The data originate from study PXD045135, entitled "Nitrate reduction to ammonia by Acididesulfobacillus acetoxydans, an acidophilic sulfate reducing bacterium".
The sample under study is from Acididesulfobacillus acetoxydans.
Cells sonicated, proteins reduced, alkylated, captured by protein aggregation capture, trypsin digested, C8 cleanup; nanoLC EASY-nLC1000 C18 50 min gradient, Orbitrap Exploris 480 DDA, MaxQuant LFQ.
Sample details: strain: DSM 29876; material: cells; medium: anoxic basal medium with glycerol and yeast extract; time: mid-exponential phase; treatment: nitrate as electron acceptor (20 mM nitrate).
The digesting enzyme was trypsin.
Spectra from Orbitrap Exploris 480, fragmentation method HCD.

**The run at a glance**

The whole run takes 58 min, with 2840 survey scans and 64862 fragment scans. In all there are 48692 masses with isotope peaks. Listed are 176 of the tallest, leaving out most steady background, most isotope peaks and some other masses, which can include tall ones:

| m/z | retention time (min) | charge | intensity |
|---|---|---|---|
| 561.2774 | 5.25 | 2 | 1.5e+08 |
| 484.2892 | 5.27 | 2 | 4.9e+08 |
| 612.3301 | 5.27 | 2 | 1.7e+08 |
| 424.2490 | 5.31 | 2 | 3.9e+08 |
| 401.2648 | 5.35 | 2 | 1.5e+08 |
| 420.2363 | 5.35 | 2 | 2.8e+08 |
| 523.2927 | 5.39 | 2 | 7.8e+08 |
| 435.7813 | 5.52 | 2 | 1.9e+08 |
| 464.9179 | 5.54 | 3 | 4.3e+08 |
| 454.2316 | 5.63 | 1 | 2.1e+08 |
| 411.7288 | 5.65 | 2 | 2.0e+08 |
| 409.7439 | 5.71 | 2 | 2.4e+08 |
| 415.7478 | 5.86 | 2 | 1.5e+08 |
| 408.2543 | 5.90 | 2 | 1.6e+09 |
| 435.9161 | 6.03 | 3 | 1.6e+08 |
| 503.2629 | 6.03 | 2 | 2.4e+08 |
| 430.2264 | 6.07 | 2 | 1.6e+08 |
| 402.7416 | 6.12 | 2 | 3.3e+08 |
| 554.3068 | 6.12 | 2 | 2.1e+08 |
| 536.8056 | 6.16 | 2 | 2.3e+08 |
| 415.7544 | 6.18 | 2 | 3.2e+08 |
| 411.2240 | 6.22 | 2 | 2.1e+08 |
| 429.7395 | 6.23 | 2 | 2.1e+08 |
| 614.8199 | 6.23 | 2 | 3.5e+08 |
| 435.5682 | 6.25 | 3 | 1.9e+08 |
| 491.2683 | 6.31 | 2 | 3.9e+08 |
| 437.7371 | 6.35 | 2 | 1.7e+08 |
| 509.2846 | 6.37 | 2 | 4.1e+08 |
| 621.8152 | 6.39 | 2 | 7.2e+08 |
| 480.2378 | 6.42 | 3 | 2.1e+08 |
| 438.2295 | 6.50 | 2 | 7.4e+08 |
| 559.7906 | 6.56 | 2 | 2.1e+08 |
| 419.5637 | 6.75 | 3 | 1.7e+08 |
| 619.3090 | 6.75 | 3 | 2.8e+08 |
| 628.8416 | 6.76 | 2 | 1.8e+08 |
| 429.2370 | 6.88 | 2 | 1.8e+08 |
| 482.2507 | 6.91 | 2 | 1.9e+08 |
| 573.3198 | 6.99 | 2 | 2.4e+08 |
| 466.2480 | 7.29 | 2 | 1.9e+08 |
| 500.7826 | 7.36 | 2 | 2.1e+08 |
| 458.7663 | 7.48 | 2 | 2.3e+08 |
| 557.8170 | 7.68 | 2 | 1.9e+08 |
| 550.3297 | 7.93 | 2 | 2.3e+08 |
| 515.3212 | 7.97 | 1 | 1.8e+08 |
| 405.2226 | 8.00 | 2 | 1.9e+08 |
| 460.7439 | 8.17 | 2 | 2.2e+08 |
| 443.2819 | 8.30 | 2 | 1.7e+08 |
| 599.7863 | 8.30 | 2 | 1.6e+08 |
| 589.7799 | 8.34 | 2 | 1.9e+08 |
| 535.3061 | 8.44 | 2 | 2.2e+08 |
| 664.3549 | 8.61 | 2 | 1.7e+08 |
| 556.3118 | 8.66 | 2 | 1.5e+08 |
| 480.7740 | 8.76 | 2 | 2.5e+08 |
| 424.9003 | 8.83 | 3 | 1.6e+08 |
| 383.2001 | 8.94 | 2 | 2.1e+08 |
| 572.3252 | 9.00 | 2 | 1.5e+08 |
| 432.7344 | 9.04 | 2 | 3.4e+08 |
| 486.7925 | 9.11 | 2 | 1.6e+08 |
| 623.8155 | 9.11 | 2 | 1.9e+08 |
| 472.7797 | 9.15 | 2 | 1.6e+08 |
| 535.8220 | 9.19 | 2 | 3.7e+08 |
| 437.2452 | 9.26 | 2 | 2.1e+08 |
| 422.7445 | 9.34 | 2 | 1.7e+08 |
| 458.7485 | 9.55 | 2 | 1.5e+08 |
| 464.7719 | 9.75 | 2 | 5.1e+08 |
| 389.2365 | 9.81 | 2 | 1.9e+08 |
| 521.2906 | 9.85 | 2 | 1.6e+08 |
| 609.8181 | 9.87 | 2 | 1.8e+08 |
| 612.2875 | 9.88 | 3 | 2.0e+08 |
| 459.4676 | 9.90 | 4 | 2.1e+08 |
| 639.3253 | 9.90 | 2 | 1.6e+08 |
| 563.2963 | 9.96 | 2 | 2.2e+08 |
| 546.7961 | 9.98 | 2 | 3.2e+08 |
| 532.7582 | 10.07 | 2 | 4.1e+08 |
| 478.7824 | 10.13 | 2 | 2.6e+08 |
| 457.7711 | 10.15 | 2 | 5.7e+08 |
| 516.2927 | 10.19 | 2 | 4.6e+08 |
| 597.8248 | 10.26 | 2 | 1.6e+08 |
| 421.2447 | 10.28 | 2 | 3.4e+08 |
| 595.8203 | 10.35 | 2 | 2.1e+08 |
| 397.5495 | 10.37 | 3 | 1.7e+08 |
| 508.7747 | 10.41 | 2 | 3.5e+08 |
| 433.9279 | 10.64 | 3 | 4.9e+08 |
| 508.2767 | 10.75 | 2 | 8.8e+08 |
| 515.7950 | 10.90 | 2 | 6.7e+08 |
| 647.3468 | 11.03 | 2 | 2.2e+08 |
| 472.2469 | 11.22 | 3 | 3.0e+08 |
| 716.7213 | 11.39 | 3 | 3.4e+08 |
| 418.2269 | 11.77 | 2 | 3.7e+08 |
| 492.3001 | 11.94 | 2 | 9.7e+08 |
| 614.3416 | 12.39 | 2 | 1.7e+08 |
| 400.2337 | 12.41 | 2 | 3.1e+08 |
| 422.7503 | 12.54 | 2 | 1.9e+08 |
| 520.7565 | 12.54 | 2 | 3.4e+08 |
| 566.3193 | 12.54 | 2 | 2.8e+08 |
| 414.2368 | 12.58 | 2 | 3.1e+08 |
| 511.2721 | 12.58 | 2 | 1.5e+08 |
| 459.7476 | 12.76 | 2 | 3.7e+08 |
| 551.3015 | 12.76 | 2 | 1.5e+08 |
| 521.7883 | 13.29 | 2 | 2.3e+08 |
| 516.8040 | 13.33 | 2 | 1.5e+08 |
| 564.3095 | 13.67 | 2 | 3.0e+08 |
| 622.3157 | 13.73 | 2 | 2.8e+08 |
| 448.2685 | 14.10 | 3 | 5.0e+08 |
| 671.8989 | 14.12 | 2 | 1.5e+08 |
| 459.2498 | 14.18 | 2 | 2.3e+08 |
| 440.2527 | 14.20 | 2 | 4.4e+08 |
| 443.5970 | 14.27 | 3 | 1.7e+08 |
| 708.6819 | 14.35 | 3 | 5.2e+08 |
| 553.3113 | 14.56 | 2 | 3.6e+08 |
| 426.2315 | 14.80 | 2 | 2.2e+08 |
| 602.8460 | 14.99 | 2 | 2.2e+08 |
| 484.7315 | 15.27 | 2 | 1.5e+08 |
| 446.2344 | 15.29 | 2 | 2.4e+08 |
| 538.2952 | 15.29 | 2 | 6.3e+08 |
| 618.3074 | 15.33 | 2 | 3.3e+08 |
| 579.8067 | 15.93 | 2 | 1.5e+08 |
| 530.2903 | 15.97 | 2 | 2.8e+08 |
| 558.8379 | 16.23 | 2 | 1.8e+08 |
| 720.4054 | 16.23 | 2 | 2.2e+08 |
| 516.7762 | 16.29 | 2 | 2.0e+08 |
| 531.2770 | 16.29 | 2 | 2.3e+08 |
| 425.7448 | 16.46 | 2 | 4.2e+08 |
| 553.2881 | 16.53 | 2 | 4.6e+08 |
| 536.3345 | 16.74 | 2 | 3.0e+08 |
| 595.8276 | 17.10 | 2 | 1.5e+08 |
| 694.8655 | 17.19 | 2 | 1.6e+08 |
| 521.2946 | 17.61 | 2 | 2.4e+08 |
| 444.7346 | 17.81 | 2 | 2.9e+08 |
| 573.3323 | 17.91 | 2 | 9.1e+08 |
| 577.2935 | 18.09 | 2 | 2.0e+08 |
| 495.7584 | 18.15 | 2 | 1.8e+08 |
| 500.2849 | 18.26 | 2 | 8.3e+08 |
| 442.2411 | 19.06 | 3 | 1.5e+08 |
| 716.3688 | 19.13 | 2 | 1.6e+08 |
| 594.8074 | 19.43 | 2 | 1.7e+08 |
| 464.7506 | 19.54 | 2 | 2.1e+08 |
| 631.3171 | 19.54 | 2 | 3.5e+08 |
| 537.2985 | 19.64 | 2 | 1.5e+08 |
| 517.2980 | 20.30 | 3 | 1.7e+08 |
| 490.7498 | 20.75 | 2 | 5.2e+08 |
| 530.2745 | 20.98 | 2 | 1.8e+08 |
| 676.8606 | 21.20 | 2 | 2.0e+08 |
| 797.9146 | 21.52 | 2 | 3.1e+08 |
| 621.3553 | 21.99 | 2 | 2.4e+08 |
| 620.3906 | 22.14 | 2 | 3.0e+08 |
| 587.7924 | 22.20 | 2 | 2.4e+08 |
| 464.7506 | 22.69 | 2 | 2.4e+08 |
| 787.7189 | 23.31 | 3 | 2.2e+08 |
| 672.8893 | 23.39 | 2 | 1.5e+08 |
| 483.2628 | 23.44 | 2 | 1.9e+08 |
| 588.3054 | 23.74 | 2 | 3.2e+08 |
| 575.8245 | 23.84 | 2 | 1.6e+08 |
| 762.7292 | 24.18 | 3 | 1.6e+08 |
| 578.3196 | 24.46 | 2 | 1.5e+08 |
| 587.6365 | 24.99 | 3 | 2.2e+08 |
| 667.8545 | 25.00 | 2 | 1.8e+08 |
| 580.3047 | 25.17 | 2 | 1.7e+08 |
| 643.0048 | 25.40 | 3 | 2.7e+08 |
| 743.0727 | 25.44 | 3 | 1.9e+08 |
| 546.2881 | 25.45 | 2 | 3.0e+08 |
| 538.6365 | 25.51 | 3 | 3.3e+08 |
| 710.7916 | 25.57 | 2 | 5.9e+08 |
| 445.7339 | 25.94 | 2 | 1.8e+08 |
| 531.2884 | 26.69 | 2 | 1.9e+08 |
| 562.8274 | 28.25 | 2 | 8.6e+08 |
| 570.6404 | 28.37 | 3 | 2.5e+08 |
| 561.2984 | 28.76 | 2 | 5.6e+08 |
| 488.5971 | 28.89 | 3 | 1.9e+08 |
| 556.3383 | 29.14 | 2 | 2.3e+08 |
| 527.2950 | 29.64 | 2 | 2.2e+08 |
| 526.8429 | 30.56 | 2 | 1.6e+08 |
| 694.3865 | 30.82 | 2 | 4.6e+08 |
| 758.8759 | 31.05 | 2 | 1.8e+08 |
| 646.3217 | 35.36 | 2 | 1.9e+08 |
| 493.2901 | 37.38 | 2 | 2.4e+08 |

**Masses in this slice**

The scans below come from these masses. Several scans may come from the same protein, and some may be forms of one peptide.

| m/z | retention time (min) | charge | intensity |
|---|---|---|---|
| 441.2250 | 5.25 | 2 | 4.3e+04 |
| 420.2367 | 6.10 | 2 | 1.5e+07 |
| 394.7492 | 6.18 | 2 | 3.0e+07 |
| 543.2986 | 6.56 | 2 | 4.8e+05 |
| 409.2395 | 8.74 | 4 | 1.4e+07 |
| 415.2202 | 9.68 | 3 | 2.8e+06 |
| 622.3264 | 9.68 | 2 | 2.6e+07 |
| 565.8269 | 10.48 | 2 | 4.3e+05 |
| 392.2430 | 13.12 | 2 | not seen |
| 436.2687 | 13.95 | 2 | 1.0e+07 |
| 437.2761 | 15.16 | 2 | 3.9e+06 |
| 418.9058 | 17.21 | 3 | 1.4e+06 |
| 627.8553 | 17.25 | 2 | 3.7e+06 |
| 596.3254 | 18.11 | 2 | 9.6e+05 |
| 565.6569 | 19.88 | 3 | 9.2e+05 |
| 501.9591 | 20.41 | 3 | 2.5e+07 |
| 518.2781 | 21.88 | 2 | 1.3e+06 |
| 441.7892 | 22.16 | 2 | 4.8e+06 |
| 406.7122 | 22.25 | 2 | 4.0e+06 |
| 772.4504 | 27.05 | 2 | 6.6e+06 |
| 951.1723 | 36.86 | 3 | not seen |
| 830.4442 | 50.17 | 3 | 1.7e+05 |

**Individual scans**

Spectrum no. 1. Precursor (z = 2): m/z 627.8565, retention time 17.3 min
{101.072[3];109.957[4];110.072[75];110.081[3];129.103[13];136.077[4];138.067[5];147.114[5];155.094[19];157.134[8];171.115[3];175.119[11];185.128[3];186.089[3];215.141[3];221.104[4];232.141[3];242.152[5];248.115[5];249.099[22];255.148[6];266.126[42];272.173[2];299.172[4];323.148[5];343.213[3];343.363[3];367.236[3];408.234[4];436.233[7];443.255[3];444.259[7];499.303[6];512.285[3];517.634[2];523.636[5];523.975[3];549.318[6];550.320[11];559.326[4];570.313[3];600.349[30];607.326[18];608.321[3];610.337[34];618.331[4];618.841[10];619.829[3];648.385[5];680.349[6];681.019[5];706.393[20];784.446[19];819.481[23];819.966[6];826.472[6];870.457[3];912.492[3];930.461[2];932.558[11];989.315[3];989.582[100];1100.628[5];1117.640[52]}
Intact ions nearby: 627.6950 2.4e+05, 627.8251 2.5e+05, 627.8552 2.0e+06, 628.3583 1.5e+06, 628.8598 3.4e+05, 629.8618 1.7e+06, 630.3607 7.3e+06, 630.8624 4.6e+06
Annotated peaks: 175.12 [y1+] | 272.17 [y2+] | 343.21 [y3+] | 444.26 [y4+] | 607.33 [y5+] | 706.39 [y6+] | 819.48 [y7+] | 932.56 [y8+] | 989.58 [y9+] | 1117.64 [y10+] | 559.33 [y10++] | 266.13 [b2+] | 323.15 [b3+] | 436.23 [b4+] | 549.32 [b5+] | 648.39 [b6+] | 912.49 [b8+] | 255.15 [y2-NH3+] | 1100.63 [y10-NH3+] | 550.32 [y10-H2O++] | 248.12 [b2-H2O+] | 249.10 [b2-NH3+] | 618.84 [p-H2O++] | 171.12 [internal GL] | 186.09 [internal QG] | 299.17 [internal QGL] | 101.07 [imm(Q)] | 110.07 [imm(H)] | 136.08 [imm(Y)]
What it could be:
#1 HQGLLVYTAPR	0.99

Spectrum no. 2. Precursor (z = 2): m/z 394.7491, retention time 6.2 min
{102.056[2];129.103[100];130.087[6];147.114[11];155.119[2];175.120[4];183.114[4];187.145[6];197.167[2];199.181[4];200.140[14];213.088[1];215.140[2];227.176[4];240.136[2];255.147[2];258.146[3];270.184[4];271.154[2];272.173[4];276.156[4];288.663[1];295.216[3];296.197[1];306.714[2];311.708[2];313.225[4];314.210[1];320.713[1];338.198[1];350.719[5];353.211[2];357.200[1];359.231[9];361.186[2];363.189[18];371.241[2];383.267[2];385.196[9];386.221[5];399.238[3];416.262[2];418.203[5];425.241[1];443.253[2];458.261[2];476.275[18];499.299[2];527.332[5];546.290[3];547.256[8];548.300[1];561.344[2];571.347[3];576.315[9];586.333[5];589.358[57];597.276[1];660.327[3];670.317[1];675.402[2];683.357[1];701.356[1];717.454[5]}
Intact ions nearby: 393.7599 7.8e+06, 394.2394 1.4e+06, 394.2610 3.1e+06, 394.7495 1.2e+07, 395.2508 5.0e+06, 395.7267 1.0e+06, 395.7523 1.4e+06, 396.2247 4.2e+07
Annotated peaks: 147.11 [y1+] | 276.16 [y2+] | 363.19 [y3+] | 476.28 [y4+] | 589.36 [y5+] | 717.45 [y6+] | 359.23 [y6++] | 200.14 [b2+] | 313.23 [b3+] | 129.10 [y1-H2O+] | 130.09 [y1-NH3+] | 258.15 [y2-H2O+] | 458.26 [y4-H2O+] | 571.35 [y5-H2O+] | 350.72 [y6-NH3++] | 183.11 [b2-NH3+] | 295.22 [b3-H2O+] | 296.20 [b3-NH3+] | 199.18 [internal LL-CO] | 227.18 [internal LL] | 314.21 [internal LLS] | 443.25 [internal LLSE] | 102.06 [imm(E)]
What it could be:
#1 AKLLSEK	0.99

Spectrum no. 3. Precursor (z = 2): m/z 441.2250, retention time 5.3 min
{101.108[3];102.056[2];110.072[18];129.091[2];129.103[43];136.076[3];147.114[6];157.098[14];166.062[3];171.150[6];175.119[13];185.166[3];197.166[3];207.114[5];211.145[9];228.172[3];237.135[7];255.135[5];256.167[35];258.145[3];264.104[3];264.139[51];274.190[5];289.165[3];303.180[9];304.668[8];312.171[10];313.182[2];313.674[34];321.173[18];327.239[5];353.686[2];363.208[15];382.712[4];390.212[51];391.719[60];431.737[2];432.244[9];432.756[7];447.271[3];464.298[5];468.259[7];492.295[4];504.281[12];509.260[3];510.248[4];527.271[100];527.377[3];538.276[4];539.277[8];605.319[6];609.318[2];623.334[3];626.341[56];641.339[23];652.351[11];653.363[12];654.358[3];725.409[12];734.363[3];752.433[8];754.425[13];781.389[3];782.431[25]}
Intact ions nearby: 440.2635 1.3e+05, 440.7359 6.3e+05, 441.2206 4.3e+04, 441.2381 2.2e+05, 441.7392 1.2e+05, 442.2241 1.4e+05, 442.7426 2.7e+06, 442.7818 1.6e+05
Annotated peaks: none
What it could be: unknown
Some peaks fit a peptide that may have been co-isolated: VGVVHSGAR (2+, m/z 441.25): 157.10 [b2+] | 175.12 [y1+] | 256.17 [b3+] | 303.18 [y3+] | 390.21 [y4+] | 492.30 [b5+] | 527.27 [y5+] | 626.34 [y6+] | 725.41 [y7+] | 782.43 [y8+]

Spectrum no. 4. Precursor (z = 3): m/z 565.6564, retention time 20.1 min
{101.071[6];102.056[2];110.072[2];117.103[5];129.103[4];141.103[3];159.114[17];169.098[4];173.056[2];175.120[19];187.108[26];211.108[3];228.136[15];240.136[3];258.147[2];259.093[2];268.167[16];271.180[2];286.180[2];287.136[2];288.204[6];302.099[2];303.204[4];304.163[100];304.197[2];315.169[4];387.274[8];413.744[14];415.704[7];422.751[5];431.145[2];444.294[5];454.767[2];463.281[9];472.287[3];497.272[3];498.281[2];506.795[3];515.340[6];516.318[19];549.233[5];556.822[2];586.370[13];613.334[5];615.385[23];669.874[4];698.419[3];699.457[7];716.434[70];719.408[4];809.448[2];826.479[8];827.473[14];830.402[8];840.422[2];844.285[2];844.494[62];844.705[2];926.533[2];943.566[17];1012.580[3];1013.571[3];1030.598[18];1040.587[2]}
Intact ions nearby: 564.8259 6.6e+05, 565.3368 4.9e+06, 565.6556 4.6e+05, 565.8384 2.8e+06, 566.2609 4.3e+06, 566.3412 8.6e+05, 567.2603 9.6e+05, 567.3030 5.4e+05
Annotated peaks: 159.11 [y3++] | 840.42 [y8+] | 613.33 [y12++] | 669.87 [y13++] | 719.41 [y14++] | 258.15 [b3+] | 129.10 [y1-H2O+] | 187.11 [y2-NH3+] | 240.14 [b3-H2O+] | 110.07 [imm(H)]
What it could be:
#1 GSIVIGTVKGDVHDLGK	0.90
Apparently also in the isolation window: VSVQTVEVIR (2+, m/z 565.33): 175.12 [y1+] | 286.18 [b3+] | 288.20 [y2+] | 387.27 [y3+] | 516.32 [y4+] | 615.39 [y5+] | 716.43 [y6+] | 844.49 [y7+] | 943.57 [y8+] | 1030.60 [y9+]

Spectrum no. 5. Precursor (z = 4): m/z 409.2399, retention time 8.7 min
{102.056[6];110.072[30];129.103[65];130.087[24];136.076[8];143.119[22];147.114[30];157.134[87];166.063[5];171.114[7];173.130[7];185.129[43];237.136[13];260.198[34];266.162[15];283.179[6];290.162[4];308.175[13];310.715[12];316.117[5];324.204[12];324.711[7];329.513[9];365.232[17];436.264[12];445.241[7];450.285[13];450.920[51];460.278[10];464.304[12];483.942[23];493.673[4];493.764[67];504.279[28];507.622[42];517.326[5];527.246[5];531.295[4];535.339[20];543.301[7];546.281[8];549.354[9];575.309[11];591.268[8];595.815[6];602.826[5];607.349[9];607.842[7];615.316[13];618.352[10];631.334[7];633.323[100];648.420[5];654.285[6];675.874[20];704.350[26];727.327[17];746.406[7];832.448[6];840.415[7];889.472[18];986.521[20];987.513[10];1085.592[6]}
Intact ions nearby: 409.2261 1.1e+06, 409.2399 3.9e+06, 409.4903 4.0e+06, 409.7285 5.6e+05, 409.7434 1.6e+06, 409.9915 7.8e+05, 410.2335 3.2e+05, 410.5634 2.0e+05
Annotated peaks: 147.11 [y1+] | 260.20 [y2+] | 460.28 [y4+] | 575.31 [y5+] | 704.35 [y6+] | 832.45 [y7+] | 889.47 [y8+] | 445.24 [y8++] | 986.52 [y9+] | 493.76 [y9++] | 329.51 [y9+++] | 1085.59 [y10+] | 543.30 [y10++] | 607.35 [y11++] | 675.87 [y12++] | 450.92 [y12+++] | 483.94 [y13+++] | 507.62 [y14+++] | 185.13 [b2+] | 549.35 [b5+] | 648.42 [b6+] | 324.71 [b6++] | 129.10 [y1-H2O+] | 130.09 [y1-NH3+] | 157.13 [a2+] | 143.12 [internal AV-CO] | 171.11 [internal AV] | 237.14 [internal VH] | 266.16 [internal HK] | 283.18 [internal PGK] | 308.18 [internal AVH] | 316.12 [internal EDA] | 365.23 [internal VHK] | 464.30 [internal VHKV] | 527.25 [internal PGKED] | 102.06 [imm(E)] | 110.07 [imm(H)]
What it could be:
#1 LAVHKVPGKEDAELK	0.99

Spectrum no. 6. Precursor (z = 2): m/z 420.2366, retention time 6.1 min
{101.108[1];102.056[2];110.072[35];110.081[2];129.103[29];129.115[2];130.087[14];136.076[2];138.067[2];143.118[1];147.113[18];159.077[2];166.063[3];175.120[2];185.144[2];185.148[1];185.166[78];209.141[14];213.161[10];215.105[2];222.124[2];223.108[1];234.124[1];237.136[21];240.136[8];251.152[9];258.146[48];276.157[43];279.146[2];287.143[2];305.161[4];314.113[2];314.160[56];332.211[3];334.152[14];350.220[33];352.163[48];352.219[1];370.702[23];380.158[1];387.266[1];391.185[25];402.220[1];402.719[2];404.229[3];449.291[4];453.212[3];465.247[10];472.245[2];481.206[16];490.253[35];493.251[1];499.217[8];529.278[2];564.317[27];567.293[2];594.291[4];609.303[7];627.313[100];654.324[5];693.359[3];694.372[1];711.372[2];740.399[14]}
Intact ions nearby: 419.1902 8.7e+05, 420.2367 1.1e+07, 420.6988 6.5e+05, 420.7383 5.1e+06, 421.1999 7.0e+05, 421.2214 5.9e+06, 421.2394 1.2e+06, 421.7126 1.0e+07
Annotated peaks: 147.11 [y1+] | 276.16 [y2+] | 391.19 [y3+] | 490.25 [y4+] | 627.31 [y5+] | 314.16 [y5++] | 740.40 [y6+] | 370.70 [y6++] | 213.16 [b2+] | 350.22 [b3+] | 449.29 [b4+] | 564.32 [b5+] | 693.36 [b6+] | 129.10 [y1-H2O+] | 130.09 [y1-NH3+] | 258.15 [y2-H2O+] | 472.25 [y4-H2O+] | 609.30 [y5-H2O+] | 332.21 [b3-H2O+] | 185.17 [a2+] | 209.14 [internal HV-CO] | 215.11 [internal VD] | 237.14 [internal HV] | 251.15 [internal IH] | 352.16 [internal HVD] | 465.25 [internal IHVD] | 481.21 [internal HVDE] | 101.11 [imm(K)] | 102.06 [imm(E)] | 110.07 [imm(H)]
What it could be:
#1 VIHVDEK	0.99

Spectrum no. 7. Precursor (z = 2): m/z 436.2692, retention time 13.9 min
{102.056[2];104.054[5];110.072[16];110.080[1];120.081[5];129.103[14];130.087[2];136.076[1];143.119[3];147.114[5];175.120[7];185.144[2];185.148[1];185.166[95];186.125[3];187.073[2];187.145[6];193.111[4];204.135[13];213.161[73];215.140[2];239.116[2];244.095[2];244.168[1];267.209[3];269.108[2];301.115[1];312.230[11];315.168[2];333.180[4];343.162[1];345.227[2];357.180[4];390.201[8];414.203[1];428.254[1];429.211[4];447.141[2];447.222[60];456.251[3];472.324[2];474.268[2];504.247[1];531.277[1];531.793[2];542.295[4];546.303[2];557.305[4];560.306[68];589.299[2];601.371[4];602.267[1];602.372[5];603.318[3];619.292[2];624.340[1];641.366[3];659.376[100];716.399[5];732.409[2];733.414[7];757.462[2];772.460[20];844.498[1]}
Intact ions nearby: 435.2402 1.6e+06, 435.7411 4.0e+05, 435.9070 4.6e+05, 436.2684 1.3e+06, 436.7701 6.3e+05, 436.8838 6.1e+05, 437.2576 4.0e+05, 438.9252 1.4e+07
Annotated peaks: 147.11 [y1+] | 204.14 [y2+] | 333.18 [y3+] | 390.20 [y4+] | 447.22 [y5+] | 560.31 [y6+] | 659.38 [y7+] | 772.46 [y8+] | 213.16 [b2+] | 312.23 [b3+] | 129.10 [y1-H2O+] | 130.09 [y1-NH3+] | 186.13 [y2-H2O+] | 315.17 [y3-H2O+] | 429.21 [y5-H2O+] | 542.30 [y6-H2O+] | 641.37 [y7-H2O+] | 185.17 [a2+] | 187.07 [internal GE] | 244.10 [internal GGE] | 301.12 [internal GGEG] | 357.18 [internal IGGE] | 102.06 [imm(E)]
What it could be:
#1 VLVIGGEGK	0.99
Apparently also in the isolation window: MDM[+15.9949]AKIEEAVR (3+, m/z 436.88): 175.12 [y1+] | 345.23 [y3+] | 474.27 [y4+] | 716.40 [y6+] | 844.50 [y7+]

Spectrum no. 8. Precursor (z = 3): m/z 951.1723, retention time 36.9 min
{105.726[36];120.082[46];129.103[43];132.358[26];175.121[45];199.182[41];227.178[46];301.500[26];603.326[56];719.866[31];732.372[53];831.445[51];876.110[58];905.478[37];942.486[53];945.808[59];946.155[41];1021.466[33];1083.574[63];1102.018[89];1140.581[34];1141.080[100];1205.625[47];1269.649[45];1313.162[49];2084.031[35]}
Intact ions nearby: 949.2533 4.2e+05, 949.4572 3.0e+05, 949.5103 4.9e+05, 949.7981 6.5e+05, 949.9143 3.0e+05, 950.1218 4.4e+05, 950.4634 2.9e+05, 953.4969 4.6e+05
Annotated peaks: 175.12 [y1+] | 603.33 [y5+] | 732.37 [y6+] | 831.45 [y7+] | 1083.57 [y19++] | 1141.08 [y20++] | 1269.65 [y22++] | 1313.16 [y23++] | 227.18 [b2+] | 199.18 [a2+] | 120.08 [imm(F)]
What it could be:
#1 LLSEKDATAIRGFFDQ[+0.9840]NLVEPVTMR	0.50
#2 LLSEKDATAIRGFFDQN[+0.9840]LVEPVTMR	0.30
Same sequence; the site is what is uncertain.

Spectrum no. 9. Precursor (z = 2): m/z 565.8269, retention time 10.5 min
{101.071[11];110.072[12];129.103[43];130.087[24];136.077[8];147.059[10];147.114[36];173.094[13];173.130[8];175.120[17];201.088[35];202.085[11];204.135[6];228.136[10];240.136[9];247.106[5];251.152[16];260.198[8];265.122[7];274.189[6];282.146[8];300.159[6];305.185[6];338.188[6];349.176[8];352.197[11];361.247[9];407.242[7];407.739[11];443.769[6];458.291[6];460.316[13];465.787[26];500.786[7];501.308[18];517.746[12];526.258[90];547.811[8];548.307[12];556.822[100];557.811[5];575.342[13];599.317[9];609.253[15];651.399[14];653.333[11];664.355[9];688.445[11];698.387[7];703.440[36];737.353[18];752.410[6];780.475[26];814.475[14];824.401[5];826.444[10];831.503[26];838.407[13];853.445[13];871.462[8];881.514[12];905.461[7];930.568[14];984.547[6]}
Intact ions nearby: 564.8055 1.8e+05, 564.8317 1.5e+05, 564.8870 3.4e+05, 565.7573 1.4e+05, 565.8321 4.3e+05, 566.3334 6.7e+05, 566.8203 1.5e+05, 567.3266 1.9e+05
Annotated peaks: 147.11 [y1+] | 260.20 [y2+] | 361.25 [y3+] | 460.32 [y4+] | 575.34 [y5+] | 703.44 [y6+] | 831.50 [y7+] | 930.57 [y8+] | 465.79 [y8++] | 501.31 [y9++] | 201.09 [b2+] | 300.16 [b3+] | 871.46 [b8+] | 984.55 [b9+] | 129.10 [y1-H2O+] | 130.09 [y1-NH3+] | 814.48 [y7-NH3+] | 407.24 [y7-H2O++] | 407.74 [y7-NH3++] | 282.15 [b3-H2O+] | 653.33 [b6-H2O+] | 752.41 [b7-H2O+] | 853.45 [b8-H2O+] | 173.09 [a2+] | 556.82 [p-H2O++] | 228.14 [internal VQ] | 101.07 [imm(Q)]
What it could be:
#1 EAVQKDVTIK	0.99

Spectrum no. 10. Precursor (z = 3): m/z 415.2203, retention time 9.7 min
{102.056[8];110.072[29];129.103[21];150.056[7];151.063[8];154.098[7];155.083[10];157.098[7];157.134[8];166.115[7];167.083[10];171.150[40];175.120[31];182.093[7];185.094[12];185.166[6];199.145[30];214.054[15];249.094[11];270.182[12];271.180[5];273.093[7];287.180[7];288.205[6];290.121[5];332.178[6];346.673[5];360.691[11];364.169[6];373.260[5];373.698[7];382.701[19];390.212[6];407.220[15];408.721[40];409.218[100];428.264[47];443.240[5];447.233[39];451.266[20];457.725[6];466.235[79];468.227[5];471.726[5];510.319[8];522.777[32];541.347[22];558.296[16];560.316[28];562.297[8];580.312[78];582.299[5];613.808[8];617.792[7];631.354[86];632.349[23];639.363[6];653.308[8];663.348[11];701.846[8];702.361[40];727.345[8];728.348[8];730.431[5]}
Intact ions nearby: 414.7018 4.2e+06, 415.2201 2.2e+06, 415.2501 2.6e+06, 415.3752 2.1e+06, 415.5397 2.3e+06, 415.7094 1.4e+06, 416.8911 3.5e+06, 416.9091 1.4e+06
Annotated peaks: 175.12 [y1+] | 166.12 [y2++] | 287.18 [y4++] | 408.72 [y6++] | 466.24 [y7++] | 522.78 [y8++] | 558.30 [y9++] | 443.24 [y3-NH3+] | 457.73 [y7-NH3++] | 182.09 [b2-H2O+] | 409.22 [p-H2O+++] | 102.06 [imm(E)]
What it could be:
#1 QAIDNEIERR	0.99
Apparently also in the isolation window: VVALGGTGR (2+, m/z 415.25): 199.15 [b2+] | 270.18 [b3+] | 390.21 [y4+] | 447.23 [y5+] | 560.32 [y6+] | 631.35 [y7+]

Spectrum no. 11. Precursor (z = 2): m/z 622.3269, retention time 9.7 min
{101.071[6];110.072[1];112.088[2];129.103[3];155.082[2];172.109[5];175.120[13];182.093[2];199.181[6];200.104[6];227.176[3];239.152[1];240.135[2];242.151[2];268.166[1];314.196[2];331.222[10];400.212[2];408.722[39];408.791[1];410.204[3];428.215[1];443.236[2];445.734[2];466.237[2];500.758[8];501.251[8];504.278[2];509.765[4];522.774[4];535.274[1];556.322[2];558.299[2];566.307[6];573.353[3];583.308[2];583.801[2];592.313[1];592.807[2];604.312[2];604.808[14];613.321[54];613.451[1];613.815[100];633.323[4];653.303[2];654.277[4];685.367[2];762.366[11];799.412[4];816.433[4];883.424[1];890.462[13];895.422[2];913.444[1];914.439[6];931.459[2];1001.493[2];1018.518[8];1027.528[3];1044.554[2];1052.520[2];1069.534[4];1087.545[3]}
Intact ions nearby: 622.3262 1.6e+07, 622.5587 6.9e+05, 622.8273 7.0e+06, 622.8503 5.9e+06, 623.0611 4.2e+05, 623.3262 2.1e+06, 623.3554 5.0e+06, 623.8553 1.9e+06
The same neutral mass as scan 10, at another charge and at about the same time. The peaks in common include scan 10's y1+, y6++, y7++, y8++ and y9++.
Annotated peaks: 175.12 [y1+] | 331.22 [y2+] | 573.35 [y4+] | 816.43 [y6+] | 408.72 [y6++] | 931.46 [y7+] | 466.24 [y7++] | 1044.55 [y8+] | 522.77 [y8++] | 558.30 [y9++] | 200.10 [b2+] | 428.22 [b4+] | 913.44 [b8+] | 1069.53 [b9+] | 535.27 [b9++] | 314.20 [y2-NH3+] | 443.24 [y3-NH3+] | 556.32 [y4-NH3+] | 685.37 [y5-NH3+] | 799.41 [y6-NH3+] | 400.21 [y6-NH3++] | 914.44 [y7-NH3+] | 1027.53 [y8-NH3+] | 182.09 [b2-H2O+] | 410.20 [b4-H2O+] | 653.30 [b6-H2O+] | 654.28 [b6-NH3+] | 895.42 [b8-H2O+] | 1052.52 [b9-NH3+] | 101.07 [a1+] | 172.11 [a2+] | 613.32 [p-H2O++] | 613.82 [p-NH3++] | 112.09 [imm(R-NH3)]
What it could be:
#1 QAIDNEIERR	0.99
Apparently also in the isolation window: LLQKEETLDR (2+, m/z 622.85): 227.18 [b2+] | 504.28 [y4+] | 633.32 [y5+] | 762.37 [y6+] | 890.46 [y7+] | 1018.52 [y8+]

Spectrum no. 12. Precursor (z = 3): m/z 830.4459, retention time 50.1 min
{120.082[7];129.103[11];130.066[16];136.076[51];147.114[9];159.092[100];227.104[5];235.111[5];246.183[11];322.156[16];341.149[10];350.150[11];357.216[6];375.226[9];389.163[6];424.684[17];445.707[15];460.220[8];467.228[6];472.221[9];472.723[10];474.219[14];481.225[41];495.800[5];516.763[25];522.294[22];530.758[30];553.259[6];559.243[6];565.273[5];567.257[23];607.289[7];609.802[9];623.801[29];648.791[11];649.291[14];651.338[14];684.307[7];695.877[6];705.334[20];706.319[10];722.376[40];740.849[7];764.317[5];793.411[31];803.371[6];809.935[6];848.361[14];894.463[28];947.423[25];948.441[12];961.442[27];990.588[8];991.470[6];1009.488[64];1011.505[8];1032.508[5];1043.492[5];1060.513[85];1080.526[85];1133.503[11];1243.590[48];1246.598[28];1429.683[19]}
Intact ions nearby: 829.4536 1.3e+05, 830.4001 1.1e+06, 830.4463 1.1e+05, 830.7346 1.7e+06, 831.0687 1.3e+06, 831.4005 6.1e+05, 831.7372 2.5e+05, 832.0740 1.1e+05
Annotated peaks: 990.59 [y9+] | 495.80 [y9++] | 695.88 [y13++] | 809.94 [y15++] | 120.08 [imm(F)]
What it could be:
#1 GEDPFILVLDGVEDPHNLGALLR	0.60
Apparently also in the isolation window: IPENPHDSAVWYADTAAEFEVK (3+, m/z 830.40): 147.11 [y1+] | 246.18 [y2+] | 375.23 [y3+] | 522.29 [y4+] | 651.34 [y5+] | 722.38 [y6+] | 793.41 [y7+] | 803.37 [b7+] | 894.46 [y8+] | 961.44 [b9+] | 1009.49 [y9+] | 1060.51 [b10+] | 1080.53 [y10+] | 1243.59 [y11+] | 1246.60 [b11+]

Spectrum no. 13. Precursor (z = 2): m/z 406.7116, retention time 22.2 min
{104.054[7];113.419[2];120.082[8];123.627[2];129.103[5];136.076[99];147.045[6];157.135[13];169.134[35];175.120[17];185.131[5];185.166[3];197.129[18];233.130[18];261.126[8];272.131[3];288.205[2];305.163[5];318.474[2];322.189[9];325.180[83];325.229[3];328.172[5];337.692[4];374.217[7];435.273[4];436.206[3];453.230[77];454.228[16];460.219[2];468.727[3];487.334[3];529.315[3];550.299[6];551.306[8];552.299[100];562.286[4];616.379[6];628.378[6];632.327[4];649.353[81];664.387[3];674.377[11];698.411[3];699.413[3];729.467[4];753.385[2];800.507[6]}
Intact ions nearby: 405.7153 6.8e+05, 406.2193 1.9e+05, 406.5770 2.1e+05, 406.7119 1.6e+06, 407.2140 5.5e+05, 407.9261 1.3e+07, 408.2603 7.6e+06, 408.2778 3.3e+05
Annotated peaks: none
What it could be: unidentified

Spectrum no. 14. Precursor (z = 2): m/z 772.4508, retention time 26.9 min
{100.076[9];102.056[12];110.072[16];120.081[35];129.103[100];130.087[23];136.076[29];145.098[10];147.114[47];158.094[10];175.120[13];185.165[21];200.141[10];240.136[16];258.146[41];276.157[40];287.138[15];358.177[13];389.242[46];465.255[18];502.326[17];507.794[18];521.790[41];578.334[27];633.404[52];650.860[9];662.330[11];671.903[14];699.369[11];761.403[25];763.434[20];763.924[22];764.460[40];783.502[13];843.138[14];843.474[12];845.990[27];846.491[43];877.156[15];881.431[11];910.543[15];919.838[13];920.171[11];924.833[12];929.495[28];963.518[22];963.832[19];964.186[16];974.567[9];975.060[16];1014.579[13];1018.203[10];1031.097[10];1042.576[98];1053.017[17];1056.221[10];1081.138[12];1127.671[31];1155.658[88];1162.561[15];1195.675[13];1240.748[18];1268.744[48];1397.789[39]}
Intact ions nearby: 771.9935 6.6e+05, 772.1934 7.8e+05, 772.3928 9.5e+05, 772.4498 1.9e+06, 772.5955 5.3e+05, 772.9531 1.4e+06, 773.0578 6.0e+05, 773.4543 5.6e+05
Annotated peaks: 147.11 [y1+] | 276.16 [y2+] | 389.24 [y3+] | 502.33 [y4+] | 783.50 [y7+] | 633.40 [y11++] | 662.33 [b5+] | 761.40 [b6+] | 929.50 [b8+] | 1042.58 [b9+] | 521.79 [b9++] | 1155.66 [b10+] | 578.33 [b10++] | 1268.74 [b11+] | 1397.79 [b12+] | 129.10 [y1-H2O+] | 130.09 [y1-NH3+] | 258.15 [y2-H2O+] | 1014.58 [a9+] | 1127.67 [a10+] | 1240.75 [a11+] | 102.06 [imm(E)] | 136.08 [imm(Y)]
What it could be:
#1 YDVQRVPALILEK	0.99

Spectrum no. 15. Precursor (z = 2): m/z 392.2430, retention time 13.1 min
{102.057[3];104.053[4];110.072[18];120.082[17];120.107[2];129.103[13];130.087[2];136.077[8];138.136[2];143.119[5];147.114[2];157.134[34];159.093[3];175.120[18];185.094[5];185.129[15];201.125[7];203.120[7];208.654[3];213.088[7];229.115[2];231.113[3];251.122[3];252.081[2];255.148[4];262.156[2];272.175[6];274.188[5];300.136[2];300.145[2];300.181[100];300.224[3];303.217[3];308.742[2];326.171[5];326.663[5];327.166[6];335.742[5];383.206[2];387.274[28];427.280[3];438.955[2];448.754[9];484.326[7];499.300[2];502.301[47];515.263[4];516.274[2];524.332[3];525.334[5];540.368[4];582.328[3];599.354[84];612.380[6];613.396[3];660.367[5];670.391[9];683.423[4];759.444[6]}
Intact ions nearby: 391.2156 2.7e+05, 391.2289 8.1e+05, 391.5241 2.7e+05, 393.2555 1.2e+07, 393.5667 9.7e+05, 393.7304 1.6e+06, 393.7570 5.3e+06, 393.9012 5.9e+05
Annotated peaks: 175.12 [y1+] | 274.19 [y2+] | 387.27 [y3+] | 502.30 [y4+] | 599.35 [y5+] | 300.18 [y5++] | 670.39 [y6+] | 185.13 [b2+] | 582.33 [y5-NH3+] | 157.13 [a2+] | 185.09 [internal PD-CO] | 213.09 [internal PD] | 326.17 [internal PDI]
What it could be:
#1 LAPDIVR	0.99

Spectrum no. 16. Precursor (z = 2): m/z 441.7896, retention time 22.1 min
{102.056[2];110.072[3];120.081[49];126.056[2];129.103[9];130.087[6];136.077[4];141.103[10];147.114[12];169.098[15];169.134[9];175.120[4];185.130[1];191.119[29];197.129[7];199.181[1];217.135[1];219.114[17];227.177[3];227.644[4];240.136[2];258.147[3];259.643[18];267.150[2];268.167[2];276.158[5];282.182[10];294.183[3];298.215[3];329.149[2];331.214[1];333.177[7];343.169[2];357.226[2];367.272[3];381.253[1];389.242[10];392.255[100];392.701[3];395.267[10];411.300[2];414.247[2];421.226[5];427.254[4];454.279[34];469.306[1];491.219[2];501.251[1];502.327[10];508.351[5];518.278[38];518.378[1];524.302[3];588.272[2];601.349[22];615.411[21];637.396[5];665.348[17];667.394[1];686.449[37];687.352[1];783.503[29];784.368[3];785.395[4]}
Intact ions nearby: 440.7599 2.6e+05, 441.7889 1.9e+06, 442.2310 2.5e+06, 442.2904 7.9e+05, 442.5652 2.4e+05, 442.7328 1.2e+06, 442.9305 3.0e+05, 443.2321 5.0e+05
Compared with scan 14, the neutral mass is about 661.32 Da lighter. The peaks in common include scan 14's y1+, y2+, y3+, y4+ and y7+. Moved by the same mass: scan 14's b8+ to 268.17 (b3+ here), b9+ to 381.25 (b4+ here).
Annotated peaks: 147.11 [y1+] | 276.16 [y2+] | 389.24 [y3+] | 502.33 [y4+] | 615.41 [y5+] | 686.45 [y6+] | 783.50 [y7+] | 392.26 [y7++] | 197.13 [b2+] | 268.17 [b3+] | 381.25 [b4+] | 129.10 [y1-H2O+] | 130.09 [y1-NH3+] | 258.15 [y2-H2O+] | 169.13 [a2+] | 141.10 [internal PA-CO] | 169.10 [internal PA] | 185.13 [internal AL] | 199.18 [internal LI-CO] | 227.18 [internal LI] | 282.18 [internal PAL] | 298.22 [internal ALI] | 395.27 [internal PALI] | 411.30 [internal ALIL] | 469.31 [internal LILE] | 508.35 [internal PALIL] | 637.40 [internal PALILE] | 102.06 [imm(E)]
What it could be:
#1 VPALILEK	0.99

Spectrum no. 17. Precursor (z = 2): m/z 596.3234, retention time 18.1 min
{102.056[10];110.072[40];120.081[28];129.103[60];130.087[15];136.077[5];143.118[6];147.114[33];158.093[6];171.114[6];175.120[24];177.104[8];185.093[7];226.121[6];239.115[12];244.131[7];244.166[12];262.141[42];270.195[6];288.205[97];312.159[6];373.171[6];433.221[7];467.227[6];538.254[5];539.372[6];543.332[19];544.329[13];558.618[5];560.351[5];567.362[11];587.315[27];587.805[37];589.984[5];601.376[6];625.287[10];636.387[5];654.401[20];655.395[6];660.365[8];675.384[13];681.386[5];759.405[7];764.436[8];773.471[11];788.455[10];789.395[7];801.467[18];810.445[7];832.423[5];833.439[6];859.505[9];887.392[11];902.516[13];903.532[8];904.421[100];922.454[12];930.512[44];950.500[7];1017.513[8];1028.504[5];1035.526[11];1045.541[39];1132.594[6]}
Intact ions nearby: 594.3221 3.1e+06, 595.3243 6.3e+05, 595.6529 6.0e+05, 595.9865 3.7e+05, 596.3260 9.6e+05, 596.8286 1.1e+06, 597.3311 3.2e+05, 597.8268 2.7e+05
Annotated peaks: 147.11 [y1+] | 262.14 [y2+] | 538.25 [y4+] | 625.29 [y5+] | 922.45 [y8+] | 1035.53 [y9+] | 270.20 [b2+] | 567.36 [b5+] | 654.40 [b6+] | 801.47 [b7+] | 930.51 [b8+] | 1045.54 [b9+] | 129.10 [y1-H2O+] | 130.09 [y1-NH3+] | 244.13 [y2-H2O+] | 373.17 [y3-H2O+] | 1017.51 [y9-H2O+] | 636.39 [b6-H2O+] | 1028.50 [b9-NH3+] | 539.37 [a5+] | 773.47 [a7+] | 902.52 [a8+] | 587.32 [p-H2O++] | 587.81 [p-NH3++] | 102.06 [imm(E)] | 120.08 [imm(F)]
What it could be:
#1 RLPTVSFEDK	0.99
Apparently also in the isolation window: RFEGIGEDLR (2+, m/z 596.31): 175.12 [y1+] | 288.21 [y2+] | 433.22 [b3+] | 759.41 [y7+] | 789.40 [b7+] | 904.42 [b8+]

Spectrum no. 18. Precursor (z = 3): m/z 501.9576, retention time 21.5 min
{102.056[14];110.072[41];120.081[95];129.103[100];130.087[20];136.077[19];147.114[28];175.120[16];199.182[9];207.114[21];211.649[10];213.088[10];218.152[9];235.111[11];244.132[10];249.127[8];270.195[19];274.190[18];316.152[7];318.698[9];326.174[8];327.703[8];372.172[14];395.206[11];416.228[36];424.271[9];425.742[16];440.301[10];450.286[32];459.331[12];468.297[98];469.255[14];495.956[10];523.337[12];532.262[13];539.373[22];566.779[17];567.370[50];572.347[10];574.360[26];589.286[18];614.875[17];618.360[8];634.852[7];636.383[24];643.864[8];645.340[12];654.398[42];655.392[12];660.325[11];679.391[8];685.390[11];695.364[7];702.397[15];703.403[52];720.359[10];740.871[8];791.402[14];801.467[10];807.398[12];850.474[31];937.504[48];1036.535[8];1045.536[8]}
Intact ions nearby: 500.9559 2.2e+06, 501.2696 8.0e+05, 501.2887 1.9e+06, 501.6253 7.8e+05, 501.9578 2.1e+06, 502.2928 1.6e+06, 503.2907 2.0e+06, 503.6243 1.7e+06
Compared with scan 17, the neutral mass is about 312.22 Da heavier. Shared peaks include scan 17's b2+, b5+, b6+, b7+, b9+ and y1+. Shifted by that mass: scan 17's y2+ to 574.36 (y5+ here), y4+ to 850.47 (y7+ here), y5+ to 937.50 (y8+ here).
Annotated peaks: 147.11 [y1+] | 218.15 [y2+] | 459.33 [y4+] | 574.36 [y5+] | 703.40 [y6+] | 850.47 [y7+] | 425.74 [y7++] | 937.50 [y8+] | 469.26 [y8++] | 270.20 [b2+] | 468.30 [b4+] | 567.37 [b5+] | 654.40 [b6+] | 327.70 [b6++] | 801.47 [b7+] | 1045.54 [b9+] | 643.86 [b11++] | 129.10 [y1-H2O+] | 130.09 [y1-NH3+] | 685.39 [y6-H2O+] | 175.12 [b3-H2O++] | 450.29 [b4-H2O+] | 636.38 [b6-H2O+] | 318.70 [b6-H2O++] | 634.85 [b11-H2O++] | 440.30 [a4+] | 539.37 [a5+] | 495.96 [p-H2O+++] | 207.11 [internal SF-CO] | 235.11 [internal SF] | 244.13 [internal DK] | 102.06 [imm(E)] | 120.08 [imm(F)]
What it could be:
#1 RLPTVSFEDKLAK	0.99

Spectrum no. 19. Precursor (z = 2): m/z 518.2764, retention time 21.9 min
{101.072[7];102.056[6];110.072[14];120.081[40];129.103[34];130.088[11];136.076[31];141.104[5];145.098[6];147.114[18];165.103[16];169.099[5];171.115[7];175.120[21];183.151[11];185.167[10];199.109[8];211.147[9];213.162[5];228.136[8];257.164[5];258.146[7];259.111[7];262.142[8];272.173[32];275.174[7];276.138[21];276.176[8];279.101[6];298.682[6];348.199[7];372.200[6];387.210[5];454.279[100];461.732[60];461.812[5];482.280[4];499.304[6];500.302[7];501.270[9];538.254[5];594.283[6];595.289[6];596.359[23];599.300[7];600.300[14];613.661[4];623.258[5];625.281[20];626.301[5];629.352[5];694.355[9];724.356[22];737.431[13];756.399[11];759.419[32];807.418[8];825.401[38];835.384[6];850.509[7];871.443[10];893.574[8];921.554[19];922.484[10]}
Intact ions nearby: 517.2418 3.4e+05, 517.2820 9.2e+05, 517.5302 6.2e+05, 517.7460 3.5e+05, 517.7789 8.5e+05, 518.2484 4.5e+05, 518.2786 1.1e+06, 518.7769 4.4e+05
Against scan 17, this peptide measures about 156.09 Da lighter. The peaks in common include scan 17's y1+, y2+, y4+ and y5+.
Annotated peaks: 147.11 [y1+] | 262.14 [y2+] | 538.25 [y4+] | 625.28 [y5+] | 724.36 [y6+] | 825.40 [y7+] | 461.73 [y8++] | 211.15 [b2+] | 129.10 [y1-H2O+] | 130.09 [y1-NH3+] | 756.40 [b7-H2O+] | 183.15 [a2+] | 102.06 [imm(E)] | 120.08 [imm(F)]
What it could be:
#1 LPTVSFEDK	0.99

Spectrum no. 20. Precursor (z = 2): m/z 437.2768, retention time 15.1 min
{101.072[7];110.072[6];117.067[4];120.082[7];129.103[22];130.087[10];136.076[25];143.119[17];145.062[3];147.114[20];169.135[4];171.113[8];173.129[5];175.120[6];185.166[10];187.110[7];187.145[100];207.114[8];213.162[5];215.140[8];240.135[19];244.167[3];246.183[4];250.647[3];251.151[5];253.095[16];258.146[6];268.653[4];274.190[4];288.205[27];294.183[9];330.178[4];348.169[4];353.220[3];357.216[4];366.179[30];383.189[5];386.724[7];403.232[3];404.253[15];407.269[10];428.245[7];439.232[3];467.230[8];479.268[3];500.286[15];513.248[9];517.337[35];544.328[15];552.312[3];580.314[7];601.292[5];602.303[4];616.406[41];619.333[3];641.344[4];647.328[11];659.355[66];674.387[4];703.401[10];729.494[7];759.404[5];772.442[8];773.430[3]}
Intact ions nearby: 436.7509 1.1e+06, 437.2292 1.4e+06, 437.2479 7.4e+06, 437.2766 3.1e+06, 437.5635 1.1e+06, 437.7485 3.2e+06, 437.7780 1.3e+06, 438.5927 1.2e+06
Annotated peaks: 147.11 [y1+] | 246.18 [y2+] | 404.25 [y4+] | 517.34 [y5+] | 616.41 [y6+] | 729.49 [y7+] | 145.06 [b2+] | 258.15 [b3+] | 357.22 [b4+] | 129.10 [y1-H2O+] | 130.09 [y1-NH3+] | 240.14 [b3-H2O+] | 117.07 [a2+]
What it could be:
#1 GSIVIGTVK	0.99
Apparently also in the isolation window: TIDHLFK (2+, m/z 437.25): 215.14 [b2+] | 294.18 [y2+] | 407.27 [y3+] | 467.23 [b4+] | 544.33 [y4+] | 580.31 [b5+] | 659.36 [y5+] | 772.44 [y6+]

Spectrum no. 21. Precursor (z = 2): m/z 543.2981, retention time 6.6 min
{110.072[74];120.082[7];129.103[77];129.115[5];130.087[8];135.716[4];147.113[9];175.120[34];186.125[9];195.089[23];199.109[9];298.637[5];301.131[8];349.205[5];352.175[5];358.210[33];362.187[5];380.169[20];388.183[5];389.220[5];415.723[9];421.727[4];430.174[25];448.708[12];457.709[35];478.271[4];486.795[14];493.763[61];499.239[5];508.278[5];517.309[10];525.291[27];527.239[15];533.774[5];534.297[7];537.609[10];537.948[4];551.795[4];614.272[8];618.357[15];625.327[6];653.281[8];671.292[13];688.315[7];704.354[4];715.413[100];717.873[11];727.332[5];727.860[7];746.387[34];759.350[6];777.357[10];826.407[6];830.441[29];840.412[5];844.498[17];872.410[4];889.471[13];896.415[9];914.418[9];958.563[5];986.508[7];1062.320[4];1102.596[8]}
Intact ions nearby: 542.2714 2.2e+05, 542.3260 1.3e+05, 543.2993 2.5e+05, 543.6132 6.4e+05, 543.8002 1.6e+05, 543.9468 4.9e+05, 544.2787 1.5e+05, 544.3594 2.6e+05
Compared with scan 5, the neutral mass is about 548.35 Da lighter. Recurring here: that scan's y1+, y6+, y8+, y9+ and y9++.
Annotated peaks: 147.11 [y1+] | 704.35 [y6+] | 889.47 [y8+] | 986.51 [y9+] | 493.76 [y9++] | 826.41 [b8+] | 129.10 [y1-H2O+] | 130.09 [y1-NH3+] | 534.30 [p-H2O++]
What it could be:
#1 VPGKEDAELK	0.80
Apparently also in the isolation window: HGGGAFSGKDPTKVDR (3+, m/z 543.61): 175.12 [y1+] | 195.09 [b2+] | 380.17 [b5+] | 389.22 [y3+] | 517.31 [y4+] | 527.24 [b6+] | 614.27 [b7+] | 618.36 [y5+] | 671.29 [b8+] | 715.41 [y6+] | 830.44 [y7+] | 914.42 [b10+] | 1102.60 [y10+]

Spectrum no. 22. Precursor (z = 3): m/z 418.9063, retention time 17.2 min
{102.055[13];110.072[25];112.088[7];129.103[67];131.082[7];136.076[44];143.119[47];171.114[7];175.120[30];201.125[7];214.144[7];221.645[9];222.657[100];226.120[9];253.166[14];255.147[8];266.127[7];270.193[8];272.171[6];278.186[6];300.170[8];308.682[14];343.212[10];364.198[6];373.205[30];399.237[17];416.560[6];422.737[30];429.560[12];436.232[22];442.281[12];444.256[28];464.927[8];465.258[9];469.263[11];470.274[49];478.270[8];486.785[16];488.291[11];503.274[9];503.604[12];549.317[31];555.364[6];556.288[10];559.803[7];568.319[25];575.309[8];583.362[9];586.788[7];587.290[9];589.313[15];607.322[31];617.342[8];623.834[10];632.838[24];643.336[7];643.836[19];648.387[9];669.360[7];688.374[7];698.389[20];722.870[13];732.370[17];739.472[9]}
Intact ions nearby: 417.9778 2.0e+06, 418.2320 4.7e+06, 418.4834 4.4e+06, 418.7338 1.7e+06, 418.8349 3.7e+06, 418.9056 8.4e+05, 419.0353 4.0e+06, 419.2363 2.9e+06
Same neutral mass as scan 1, in a different charge state and at about the same time. Shared peaks include scan 1's b4+, b5+, b6+, y1+, y2+, y3+, y4+ and y5+.
Annotated peaks: 175.12 [y1+] | 272.17 [y2+] | 343.21 [y3+] | 444.26 [y4+] | 607.32 [y5+] | 266.13 [b2+] | 436.23 [b4+] | 549.32 [b5+] | 648.39 [b6+] | 255.15 [y2-NH3+] | 589.31 [y5-H2O+] | 688.37 [y6-H2O+] | 486.79 [y9-NH3++] | 110.07 [imm(H)] | 112.09 [imm(R-NH3)] | 136.08 [imm(Y)]
What it could be:
#1 HQGLLVYTAPR	0.99

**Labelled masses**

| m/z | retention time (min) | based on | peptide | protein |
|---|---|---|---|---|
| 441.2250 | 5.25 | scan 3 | unassigned | - |
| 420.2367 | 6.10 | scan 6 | VIHVDEK | S1 domain profile (A0A8S0XAI8) |
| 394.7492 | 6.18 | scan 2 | AKLLSEK | Glutaredoxin-related protein (A0A8S0W7Q1) |
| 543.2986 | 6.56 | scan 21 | VPGKEDAELK (uncertain) | Glutaredoxin-related protein (A0A8S0W7Q1), if the peptide is right |
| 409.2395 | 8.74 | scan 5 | LAVHKVPGKEDAELK | Glutaredoxin-related protein (A0A8S0W7Q1) |
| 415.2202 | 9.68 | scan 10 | QAIDNEIERR | Anti-sigma F factor antagonist (A0A8S0WPQ1) |
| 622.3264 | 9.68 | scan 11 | QAIDNEIERR | Anti-sigma F factor antagonist (A0A8S0WPQ1) |
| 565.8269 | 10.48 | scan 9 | EAVQKDVTIK | Glutaredoxin-related protein (A0A8S0W7Q1) |
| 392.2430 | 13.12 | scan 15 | LAPDIVR | Glutaredoxin-related protein (A0A8S0W7Q1) |
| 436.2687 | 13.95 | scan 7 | VLVIGGEGK | 23S rRNA (Guanosine-2'-O-)-methyltransferase RlmB (A0A8S0Y1X7) |
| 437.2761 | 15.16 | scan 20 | GSIVIGTVK | Cobalamin (Vitamin B12)-binding domain protein (A0A8S0W7H8) |
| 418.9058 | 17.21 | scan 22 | HQGLLVYTAPR | 23S rRNA (Guanosine-2'-O-)-methyltransferase RlmB (A0A8S0Y1X7) |
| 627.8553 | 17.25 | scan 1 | HQGLLVYTAPR | 23S rRNA (Guanosine-2'-O-)-methyltransferase RlmB (A0A8S0Y1X7) |
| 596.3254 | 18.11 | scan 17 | RLPTVSFEDK | S1 domain profile (A0A8S0XAI8) |
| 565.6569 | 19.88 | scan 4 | GSIVIGTVKGDVHDLGK | Cobalamin (Vitamin B12)-binding domain protein (A0A8S0W7H8) |
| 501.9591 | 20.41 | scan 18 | RLPTVSFEDKLAK | S1 domain profile (A0A8S0XAI8) |
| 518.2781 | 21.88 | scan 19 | LPTVSFEDK | S1 domain profile (A0A8S0XAI8) |
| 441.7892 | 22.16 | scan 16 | VPALILEK | Glutaredoxin-related protein (A0A8S0W7Q1) |
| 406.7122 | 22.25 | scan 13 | unassigned | - |
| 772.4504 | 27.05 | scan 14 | YDVQRVPALILEK | Glutaredoxin-related protein (A0A8S0W7Q1) |
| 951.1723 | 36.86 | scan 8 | LLSEKDATAIRGFFDQ[+0.9840]NLVEPVTMR (only a guess) | Glutaredoxin-related protein (A0A8S0W7Q1), if the peptide is right |
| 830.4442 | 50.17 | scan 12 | GEDPFILVLDGVEDPHNLGALLR (uncertain) | 23S rRNA (Guanosine-2'-O-)-methyltransferase RlmB (A0A8S0Y1X7), if the peptide is right |

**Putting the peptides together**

- Scans 1, 7 and 22: 2 peptides of 23S rRNA (Guanosine-2'-O-)-methyltransferase RlmB (DEACI_0724, A0A8S0Y1X7). These scans cover residues 67-77 and 192-200 of its 246 residues. Scan 12 may belong here too.
- Scans 2, 5, 9, 14, 15 and 16: 6 peptides of Glutaredoxin-related protein (DEACI_1336, A0A8S0W7Q1). These scans cover residues 2-8, 62-76, 78-90, 125-131 and 134-143 of its 149 residues. Scans 8 and 21 may belong here too.
- Scans 4 and 20: 2 peptides of Cobalamin (Vitamin B12)-binding domain protein (DEACI_1432, A0A8S0W7H8). These scans cover residues 89-105 of its 209 residues.
- Scans 6, 17, 18 and 19: 4 peptides of S1 domain profile (DEACI_0540, A0A8S0XAI8). These scans cover residues 60-66 and 87-99 of its 127 residues.